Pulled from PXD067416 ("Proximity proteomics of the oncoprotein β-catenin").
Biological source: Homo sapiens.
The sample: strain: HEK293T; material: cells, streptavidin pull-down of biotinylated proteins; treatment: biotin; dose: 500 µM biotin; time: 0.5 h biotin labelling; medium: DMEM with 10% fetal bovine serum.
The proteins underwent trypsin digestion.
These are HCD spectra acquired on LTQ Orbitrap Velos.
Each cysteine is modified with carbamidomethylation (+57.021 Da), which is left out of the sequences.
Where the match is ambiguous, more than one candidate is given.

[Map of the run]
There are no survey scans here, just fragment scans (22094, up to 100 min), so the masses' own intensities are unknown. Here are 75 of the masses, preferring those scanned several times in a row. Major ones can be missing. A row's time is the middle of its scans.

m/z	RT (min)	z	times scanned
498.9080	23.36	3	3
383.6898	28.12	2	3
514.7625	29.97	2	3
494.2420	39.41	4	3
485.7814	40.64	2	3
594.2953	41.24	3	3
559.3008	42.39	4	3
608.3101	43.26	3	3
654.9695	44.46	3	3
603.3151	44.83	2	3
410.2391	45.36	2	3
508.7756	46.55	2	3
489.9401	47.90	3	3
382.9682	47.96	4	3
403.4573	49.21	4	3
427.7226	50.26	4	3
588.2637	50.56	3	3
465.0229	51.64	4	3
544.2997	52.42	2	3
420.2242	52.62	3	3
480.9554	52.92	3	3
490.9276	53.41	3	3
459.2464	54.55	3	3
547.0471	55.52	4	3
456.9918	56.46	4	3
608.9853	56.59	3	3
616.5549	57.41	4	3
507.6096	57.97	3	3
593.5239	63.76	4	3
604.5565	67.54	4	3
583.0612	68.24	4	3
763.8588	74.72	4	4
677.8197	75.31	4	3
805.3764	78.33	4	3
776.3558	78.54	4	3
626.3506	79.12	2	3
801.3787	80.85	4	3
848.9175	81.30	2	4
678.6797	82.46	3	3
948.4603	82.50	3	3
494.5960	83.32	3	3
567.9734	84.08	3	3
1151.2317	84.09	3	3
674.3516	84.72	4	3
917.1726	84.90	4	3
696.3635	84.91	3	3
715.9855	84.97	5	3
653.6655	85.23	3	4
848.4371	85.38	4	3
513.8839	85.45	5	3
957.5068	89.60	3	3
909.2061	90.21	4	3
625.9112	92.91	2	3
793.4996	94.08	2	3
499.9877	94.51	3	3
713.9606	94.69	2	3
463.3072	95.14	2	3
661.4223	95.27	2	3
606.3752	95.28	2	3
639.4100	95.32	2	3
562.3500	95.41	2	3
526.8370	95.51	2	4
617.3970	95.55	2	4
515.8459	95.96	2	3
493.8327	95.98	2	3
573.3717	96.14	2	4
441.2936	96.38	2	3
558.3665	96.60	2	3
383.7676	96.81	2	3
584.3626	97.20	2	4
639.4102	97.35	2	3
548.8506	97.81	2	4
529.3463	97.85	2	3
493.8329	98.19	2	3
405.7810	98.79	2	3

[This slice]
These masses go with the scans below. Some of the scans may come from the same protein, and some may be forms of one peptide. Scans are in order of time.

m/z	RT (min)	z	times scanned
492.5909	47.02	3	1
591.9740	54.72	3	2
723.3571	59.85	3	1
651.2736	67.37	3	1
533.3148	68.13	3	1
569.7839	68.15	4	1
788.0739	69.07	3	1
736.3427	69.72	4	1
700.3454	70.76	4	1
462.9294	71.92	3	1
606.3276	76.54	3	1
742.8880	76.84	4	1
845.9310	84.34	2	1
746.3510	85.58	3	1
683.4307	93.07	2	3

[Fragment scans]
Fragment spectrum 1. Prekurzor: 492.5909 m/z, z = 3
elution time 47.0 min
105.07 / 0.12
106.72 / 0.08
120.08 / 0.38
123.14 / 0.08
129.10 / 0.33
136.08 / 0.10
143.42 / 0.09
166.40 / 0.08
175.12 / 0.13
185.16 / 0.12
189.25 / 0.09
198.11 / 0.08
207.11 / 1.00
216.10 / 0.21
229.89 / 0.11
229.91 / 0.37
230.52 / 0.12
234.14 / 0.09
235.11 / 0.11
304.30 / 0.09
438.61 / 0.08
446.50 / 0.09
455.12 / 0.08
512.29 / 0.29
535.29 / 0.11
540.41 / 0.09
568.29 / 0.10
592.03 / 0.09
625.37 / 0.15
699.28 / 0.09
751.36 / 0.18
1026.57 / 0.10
Annotation:
y1	175.12
y4	512.29
y5	625.37
y9	1026.57
b2	235.11
a2	207.11
internal-SQ	216.10
imm. F	120.08
Peptide candidates:
  SFSQSSNLITHVR, probability 90%

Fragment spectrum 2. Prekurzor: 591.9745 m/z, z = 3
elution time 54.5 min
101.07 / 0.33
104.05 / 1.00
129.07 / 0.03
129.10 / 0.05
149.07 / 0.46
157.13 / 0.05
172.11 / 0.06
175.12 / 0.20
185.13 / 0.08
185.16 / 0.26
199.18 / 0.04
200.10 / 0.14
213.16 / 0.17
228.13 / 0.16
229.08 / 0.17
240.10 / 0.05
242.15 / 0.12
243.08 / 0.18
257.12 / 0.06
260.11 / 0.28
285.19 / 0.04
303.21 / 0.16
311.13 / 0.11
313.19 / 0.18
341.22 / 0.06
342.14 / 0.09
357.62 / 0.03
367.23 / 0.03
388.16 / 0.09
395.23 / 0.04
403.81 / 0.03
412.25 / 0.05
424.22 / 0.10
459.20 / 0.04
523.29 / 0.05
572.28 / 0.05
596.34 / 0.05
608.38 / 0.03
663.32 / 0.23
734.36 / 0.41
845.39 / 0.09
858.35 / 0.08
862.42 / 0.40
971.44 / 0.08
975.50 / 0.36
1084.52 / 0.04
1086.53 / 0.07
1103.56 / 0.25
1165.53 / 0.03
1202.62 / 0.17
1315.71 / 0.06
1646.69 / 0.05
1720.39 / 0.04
Annotation:
y1	175.12
y2	303.21
y5	663.32
y6	734.36
y7	862.42
y8	975.50
y9	1103.56
y10	1202.62
y11	1315.71
b2	260.11
b3	388.16
b4	459.20
b5	572.28
y7-17	845.39
y9-17	1086.53
b2-17	243.08
internal-AL-28	157.13
internal-QA-28	172.11
internal-AL	185.13
internal-LV-28	185.16
internal-QA	200.10
internal-LV	213.16
internal-VQ	228.13
internal-QL	242.15
internal-QQ	257.12
internal-QAL	313.19
internal-LVQ	341.22
internal-QALV	412.25
imm. Q	101.07
imm. M	104.05
Peptide candidates:
  MQQALVQLQAACEKR, probability 99%

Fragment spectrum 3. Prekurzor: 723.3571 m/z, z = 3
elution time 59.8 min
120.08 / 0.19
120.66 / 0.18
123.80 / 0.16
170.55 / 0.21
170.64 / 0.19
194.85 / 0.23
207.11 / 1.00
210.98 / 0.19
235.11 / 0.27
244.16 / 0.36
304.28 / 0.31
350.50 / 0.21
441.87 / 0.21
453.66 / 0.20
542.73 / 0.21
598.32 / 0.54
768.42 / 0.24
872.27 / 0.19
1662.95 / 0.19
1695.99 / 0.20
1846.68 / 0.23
Annotation:
y2	244.16
y5	598.32
y7	768.42
b2	235.11
a2	207.11
imm. F	120.08
Peptide candidates:
  SFDPSAREPPGSTAGLPQEPK, probability 60%

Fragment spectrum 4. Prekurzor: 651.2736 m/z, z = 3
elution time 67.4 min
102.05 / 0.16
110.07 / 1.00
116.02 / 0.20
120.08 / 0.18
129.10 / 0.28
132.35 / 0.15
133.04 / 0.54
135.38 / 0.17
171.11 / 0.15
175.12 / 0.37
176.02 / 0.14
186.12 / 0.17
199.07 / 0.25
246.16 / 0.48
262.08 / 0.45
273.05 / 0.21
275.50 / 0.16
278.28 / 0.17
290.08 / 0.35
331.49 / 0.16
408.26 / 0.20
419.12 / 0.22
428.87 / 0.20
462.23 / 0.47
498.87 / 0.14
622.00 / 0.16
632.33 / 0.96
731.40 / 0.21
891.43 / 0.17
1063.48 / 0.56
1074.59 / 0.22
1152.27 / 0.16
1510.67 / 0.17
Annotation:
y1	175.12
y2	246.16
y4	462.23
y6	632.33
y7	731.40
y8	891.43
y10	1063.48
b2	290.08
b3	419.12
a1	133.04
a2	262.08
internal-GI	171.11
imm. E	102.05
imm. H	110.07
imm. F	120.08
Peptide candidates:
  CEEWFHGDCVGISEAR, probability 99%

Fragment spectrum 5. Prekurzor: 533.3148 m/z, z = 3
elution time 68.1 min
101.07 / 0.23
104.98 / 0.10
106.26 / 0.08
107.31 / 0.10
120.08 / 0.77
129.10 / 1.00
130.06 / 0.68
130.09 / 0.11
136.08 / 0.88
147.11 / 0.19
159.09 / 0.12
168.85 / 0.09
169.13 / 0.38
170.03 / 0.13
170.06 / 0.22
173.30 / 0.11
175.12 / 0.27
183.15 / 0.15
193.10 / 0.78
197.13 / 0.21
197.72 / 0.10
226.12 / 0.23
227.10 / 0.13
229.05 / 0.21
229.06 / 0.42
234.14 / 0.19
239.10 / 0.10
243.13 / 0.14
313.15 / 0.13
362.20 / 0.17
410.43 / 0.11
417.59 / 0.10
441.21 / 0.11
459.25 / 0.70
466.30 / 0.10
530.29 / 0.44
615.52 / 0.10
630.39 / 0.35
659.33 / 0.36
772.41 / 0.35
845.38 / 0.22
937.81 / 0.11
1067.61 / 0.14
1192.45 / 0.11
Annotation:
y1	147.11
y2	234.14
y4	362.20
y5	459.25
y6	530.29
y7	659.33
y8	772.41
b5	630.39
y1-18	129.10
y1-17	130.09
b3-18^2	169.13
internal-APG	226.12
internal-PGAS	313.15
imm. Q	101.07
imm. F	120.08
Peptide candidates:
  LKIFQPVIEAPGASK, probability 99%

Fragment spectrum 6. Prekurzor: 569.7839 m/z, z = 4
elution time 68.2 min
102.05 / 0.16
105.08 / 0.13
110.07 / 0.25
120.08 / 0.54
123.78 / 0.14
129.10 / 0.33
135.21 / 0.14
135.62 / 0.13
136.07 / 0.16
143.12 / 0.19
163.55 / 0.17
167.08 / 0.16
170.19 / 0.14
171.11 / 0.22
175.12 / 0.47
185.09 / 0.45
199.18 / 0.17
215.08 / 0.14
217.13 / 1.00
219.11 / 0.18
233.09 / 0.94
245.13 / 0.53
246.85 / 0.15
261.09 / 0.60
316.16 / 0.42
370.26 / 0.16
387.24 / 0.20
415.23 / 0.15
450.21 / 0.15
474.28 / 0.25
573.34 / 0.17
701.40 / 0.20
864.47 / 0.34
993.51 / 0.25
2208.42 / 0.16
Annotation:
y1	175.12
y4	474.28
y5	573.34
y6	701.40
y7	864.47
y8	993.51
b2	261.09
a1	102.05
a2	233.09
internal-AV-28	143.12
internal-AV	171.11
internal-PF-28	217.13
internal-FA	219.11
internal-PF	245.13
internal-PFA	316.16
internal-PFAV	415.23
imm. H	110.07
imm. F	120.08
imm. Y	136.07
Peptide candidates:
  EMIPFAVVGSDHEYQVNGKR, probability 90%

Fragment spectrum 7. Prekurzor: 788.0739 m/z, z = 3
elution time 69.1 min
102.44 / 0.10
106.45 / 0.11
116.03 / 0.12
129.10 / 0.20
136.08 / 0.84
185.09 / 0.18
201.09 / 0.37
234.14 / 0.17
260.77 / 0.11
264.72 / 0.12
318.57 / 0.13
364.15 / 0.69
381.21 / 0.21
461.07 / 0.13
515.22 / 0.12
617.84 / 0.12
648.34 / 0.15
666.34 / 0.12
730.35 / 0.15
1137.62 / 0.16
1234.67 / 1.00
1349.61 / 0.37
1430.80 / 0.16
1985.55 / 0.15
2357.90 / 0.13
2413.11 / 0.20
Annotation:
y2	234.14
y11	1137.62
y12	1234.67
y12^2	617.84
y14	1430.80
b2	201.09
b3	364.15
y1-18	129.10
internal-PS	185.09
internal-PSPV	381.21
imm. Y	136.08
Peptide candidates:
  AEYVPSTPSPVPPSTPLLSAHSK, probability 90%

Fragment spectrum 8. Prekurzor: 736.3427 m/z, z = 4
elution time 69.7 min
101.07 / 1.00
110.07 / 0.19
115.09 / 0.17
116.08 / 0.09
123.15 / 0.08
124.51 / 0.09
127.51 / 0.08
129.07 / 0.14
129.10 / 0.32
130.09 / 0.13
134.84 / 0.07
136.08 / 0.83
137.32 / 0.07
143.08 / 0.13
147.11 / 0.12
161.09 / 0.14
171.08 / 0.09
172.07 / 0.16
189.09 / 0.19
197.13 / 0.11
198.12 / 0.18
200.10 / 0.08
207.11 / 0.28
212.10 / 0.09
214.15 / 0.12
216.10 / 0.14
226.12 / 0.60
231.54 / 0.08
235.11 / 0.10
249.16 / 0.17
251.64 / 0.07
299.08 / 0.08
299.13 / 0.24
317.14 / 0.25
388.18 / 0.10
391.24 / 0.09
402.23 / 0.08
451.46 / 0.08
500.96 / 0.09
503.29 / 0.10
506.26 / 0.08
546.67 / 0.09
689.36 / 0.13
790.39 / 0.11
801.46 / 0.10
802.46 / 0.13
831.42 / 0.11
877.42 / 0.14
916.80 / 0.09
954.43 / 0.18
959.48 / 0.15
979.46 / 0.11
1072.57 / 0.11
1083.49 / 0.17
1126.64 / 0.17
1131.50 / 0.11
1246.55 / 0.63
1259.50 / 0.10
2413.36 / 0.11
Annotation:
y1	147.11
y3	391.24
y4	506.26
y6	790.39
y7	877.42
b2	189.09
b3	317.14
y1-18	129.10
y1-17	130.09
y19-17^2	1131.50
b2-18	171.08
b3-18	299.13
a2	161.09
imm. Q	101.07
imm. H	110.07
imm. Y	136.08
Peptide candidates:
  TSQIYAQDENATHTQLYTSHFDLMK, probability 90%

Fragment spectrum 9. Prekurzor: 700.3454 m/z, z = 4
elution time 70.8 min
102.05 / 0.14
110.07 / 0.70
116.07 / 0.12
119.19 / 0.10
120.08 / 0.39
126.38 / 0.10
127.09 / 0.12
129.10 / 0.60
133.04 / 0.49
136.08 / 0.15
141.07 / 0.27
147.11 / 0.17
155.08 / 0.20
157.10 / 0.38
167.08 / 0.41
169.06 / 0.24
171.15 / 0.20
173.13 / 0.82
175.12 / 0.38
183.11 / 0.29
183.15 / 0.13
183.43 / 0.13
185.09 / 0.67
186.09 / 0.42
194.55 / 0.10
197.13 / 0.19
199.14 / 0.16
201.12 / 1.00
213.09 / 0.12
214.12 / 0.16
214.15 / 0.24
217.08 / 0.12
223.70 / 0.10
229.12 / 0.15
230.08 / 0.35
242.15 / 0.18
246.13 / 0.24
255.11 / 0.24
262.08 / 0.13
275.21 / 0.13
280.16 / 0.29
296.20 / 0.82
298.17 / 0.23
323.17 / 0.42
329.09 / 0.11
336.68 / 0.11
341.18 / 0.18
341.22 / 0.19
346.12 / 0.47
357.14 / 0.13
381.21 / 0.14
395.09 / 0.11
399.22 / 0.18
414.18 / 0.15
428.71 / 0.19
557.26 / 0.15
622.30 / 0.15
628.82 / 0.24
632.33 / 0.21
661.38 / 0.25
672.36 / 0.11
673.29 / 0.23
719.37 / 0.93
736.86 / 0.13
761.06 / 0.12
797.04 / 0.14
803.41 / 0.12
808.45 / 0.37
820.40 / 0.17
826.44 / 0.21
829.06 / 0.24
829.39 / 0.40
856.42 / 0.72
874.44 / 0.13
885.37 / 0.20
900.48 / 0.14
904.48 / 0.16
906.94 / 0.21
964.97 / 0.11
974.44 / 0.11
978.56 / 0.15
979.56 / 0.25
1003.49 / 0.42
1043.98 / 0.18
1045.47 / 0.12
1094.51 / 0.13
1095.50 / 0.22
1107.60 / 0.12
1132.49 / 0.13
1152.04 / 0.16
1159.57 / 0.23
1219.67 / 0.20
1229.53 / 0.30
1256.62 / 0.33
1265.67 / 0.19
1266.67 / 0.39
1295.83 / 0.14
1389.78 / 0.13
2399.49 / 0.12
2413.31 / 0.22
Annotation:
y1	175.12
y5	632.33
y6	719.37
y7	856.42
y7^2	428.71
y8	1003.49
y11	1256.62
y11^2	628.82
y13^2	736.86
y16^2	906.94
y18^2	1043.98
y19^2	1094.51
y22^3	829.06
b2	201.12
b2-18	183.11
b3-18	296.20
a2	173.13
internal-SIP-18	280.16
internal-SIP	298.17
internal-PDK	341.18
internal-PSLT	399.22
internal-PDKTD	557.26
internal-PSLTCN	673.29
imm. E	102.05
imm. H	110.07
imm. F	120.08
imm. C(cam)	133.04
y22^3 iso1	829.39
Peptide candidates:
  LSIPSLTCNPDKTDGPVFHSNTLER, probability 98%

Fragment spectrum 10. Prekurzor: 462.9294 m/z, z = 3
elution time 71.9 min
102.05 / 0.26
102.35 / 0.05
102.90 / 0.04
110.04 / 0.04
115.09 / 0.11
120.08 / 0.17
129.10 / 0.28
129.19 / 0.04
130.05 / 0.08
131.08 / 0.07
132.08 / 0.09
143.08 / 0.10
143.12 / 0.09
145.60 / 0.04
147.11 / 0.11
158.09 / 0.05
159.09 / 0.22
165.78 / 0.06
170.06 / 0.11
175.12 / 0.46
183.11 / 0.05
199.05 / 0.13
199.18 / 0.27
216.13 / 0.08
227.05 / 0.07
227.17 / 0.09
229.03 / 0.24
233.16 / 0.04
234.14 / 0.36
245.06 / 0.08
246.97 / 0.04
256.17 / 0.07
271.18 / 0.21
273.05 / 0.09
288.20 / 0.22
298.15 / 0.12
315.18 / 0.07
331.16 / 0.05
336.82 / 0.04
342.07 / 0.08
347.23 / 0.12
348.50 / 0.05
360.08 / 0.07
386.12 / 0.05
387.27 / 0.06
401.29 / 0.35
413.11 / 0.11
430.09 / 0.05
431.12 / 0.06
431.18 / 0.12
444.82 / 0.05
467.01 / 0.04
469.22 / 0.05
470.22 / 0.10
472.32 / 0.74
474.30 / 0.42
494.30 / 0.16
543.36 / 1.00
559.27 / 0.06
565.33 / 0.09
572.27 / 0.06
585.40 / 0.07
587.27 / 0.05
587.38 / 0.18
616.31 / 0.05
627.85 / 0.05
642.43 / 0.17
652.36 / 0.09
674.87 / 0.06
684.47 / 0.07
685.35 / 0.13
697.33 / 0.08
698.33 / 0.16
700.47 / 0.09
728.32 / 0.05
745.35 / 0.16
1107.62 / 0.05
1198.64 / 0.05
Annotation:
y1	175.12
y2	288.20
y3	401.29
y4	472.32
y5	543.36
y6	642.43
b2	315.18
b2^2	158.09
b5	616.31
b6	745.35
y2-17	271.18
b2-17	298.15
b6-17	728.32
internal-AAL	256.17
internal-TAEE	431.18
imm. E	102.05
imm. W	159.09
Peptide candidates:
  WKTAEEVAALIR, probability 99%

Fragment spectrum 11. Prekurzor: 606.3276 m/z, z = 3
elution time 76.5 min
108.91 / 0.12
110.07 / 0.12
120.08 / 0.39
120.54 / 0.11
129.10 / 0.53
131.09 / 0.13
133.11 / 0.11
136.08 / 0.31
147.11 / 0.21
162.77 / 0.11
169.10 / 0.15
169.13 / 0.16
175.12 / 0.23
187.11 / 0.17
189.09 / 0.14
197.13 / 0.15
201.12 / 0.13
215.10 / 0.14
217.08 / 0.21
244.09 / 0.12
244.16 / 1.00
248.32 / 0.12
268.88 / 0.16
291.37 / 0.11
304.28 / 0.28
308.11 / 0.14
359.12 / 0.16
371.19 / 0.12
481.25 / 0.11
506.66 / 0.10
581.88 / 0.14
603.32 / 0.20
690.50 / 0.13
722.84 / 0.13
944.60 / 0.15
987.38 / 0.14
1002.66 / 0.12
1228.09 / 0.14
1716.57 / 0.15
Annotation: no assignments
Peptide candidates: unassigned

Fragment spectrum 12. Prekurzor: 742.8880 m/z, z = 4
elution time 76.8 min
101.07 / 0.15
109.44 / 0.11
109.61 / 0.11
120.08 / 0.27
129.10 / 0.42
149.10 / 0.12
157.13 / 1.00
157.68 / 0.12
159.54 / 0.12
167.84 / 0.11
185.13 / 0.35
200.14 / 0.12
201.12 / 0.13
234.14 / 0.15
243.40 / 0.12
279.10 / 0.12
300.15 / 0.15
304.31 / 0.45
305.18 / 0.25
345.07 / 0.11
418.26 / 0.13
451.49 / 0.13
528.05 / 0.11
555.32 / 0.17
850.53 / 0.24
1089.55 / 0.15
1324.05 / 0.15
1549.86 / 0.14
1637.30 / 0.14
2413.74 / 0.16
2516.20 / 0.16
Annotation:
y2	234.14
y3	305.18
y4	418.26
y5	555.32
b2	185.13
b3	300.15
b10	1089.55
y1-18	129.10
y4-17^2	201.12
a2	157.13
internal-DY	279.10
imm. Q	101.07
Peptide candidates:
  ALDYIKNGVDINICNQNGLNALHLASK, probability 90%

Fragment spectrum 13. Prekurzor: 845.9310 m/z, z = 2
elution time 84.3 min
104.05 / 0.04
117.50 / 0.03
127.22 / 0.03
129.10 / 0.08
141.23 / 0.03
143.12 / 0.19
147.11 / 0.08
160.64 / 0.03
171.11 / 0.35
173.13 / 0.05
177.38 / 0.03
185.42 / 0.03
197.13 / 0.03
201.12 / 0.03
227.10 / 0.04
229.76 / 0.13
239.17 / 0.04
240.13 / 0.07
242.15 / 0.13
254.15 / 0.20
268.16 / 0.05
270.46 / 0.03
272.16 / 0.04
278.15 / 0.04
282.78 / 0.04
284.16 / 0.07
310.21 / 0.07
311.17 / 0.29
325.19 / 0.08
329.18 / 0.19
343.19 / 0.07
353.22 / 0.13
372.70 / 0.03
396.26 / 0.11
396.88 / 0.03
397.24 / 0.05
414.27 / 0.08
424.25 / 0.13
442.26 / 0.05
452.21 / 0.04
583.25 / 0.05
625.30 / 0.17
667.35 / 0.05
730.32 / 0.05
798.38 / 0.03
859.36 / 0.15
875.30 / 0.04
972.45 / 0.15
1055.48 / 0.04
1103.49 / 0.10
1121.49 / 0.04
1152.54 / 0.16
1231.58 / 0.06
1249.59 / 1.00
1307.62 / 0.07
Annotation:
y1	147.11
y2	278.15
y5	667.35
y6	798.38
y8	1055.48
y9	1152.54
y10	1249.59
y10^2	625.30
b2	171.11
b3	242.15
b4	329.18
b5	442.26
y1-18	129.10
y10-18	1231.58
b4-18	311.17
b5-18	424.25
a2	143.12
a5	414.27
internal-SL-28	173.13
internal-SL	201.12
internal-PE	227.10
internal-ASL-18	254.15
internal-ASL	272.16
internal-PPEQ	452.21
internal-PPEQM	583.25
internal-PPEQMF	730.32
imm. M	104.05
Peptide candidates:
  AVASLPPEQMFELMK, probability 99%

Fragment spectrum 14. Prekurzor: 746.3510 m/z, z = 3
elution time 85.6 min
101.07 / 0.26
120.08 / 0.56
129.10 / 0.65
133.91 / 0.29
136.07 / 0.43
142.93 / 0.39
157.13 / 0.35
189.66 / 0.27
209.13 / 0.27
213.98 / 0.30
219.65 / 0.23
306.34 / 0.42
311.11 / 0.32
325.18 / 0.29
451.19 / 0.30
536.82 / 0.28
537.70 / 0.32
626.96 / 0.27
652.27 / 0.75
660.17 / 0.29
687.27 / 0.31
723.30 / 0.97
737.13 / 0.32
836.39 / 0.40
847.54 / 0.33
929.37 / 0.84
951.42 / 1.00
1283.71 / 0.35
Annotation:
y4	451.19
y6	652.27
y7	723.30
y8	836.39
y9	951.42
y1-18	129.10
b8-18	929.37
imm. Q	101.07
Peptide candidates:
  CVQEAEETLLIDIASNSGCK, probability 90%

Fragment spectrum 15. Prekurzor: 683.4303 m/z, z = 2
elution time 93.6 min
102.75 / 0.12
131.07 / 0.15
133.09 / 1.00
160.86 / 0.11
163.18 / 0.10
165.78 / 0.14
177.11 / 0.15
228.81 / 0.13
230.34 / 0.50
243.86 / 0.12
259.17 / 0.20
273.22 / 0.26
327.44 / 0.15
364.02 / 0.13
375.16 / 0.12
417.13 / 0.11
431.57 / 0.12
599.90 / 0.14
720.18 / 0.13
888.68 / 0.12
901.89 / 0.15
Annotation: no assignments
Peptide candidates: none found

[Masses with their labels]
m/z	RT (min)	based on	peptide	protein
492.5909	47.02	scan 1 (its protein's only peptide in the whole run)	SFSQSSNLITHVR	ZNF629 (rests on one peptide)
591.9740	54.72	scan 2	MQQALVQLQAACEKR	AMOT
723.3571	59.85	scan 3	SFDPSAREPPGSTAGLPQEPK (uncertain)	DIDO1, if the peptide is right
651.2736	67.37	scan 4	CEEWFHGDCVGISEAR	DIDO1
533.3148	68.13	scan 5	LKIFQPVIEAPGASK	DIDO1
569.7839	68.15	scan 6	EMIPFAVVGSDHEYQVNGKR	SEPTIN9
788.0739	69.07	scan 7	AEYVPSTPSPVPPSTPLLSAHSK	AMOT
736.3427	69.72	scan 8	TSQIYAQDENATHTQLYTSHFDLMK	EP400
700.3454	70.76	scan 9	LSIPSLTCNPDKTDGPVFHSNTLER	AMOT
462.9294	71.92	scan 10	WKTAEEVAALIR	PRPF8
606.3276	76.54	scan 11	unknown	-
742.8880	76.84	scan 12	ALDYIKNGVDINICNQNGLNALHLASK	ANK3
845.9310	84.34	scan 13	AVASLPPEQMFELMK	CSTF2 (or a close relative)
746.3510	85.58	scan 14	CVQEAEETLLIDIASNSGCK	OCRL
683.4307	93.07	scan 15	likely an ethoxylated polymer, in a series 44.026 Da apart in neutral mass	-

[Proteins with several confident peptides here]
- Scans 2, 7 and 9: 3 peptides of Angiomotin (AMOT, Q4VCS5). These scans cover residues 606-620, 834-856 and 1040-1064 of its 1084 residues.
- Scans 4 and 5: 2 peptides of Death-inducer obliterator 1 (DIDO1, Q9BTC0). These scans cover residues 288-303 and 382-396 of its 2240 residues. Scan 3 may belong here too.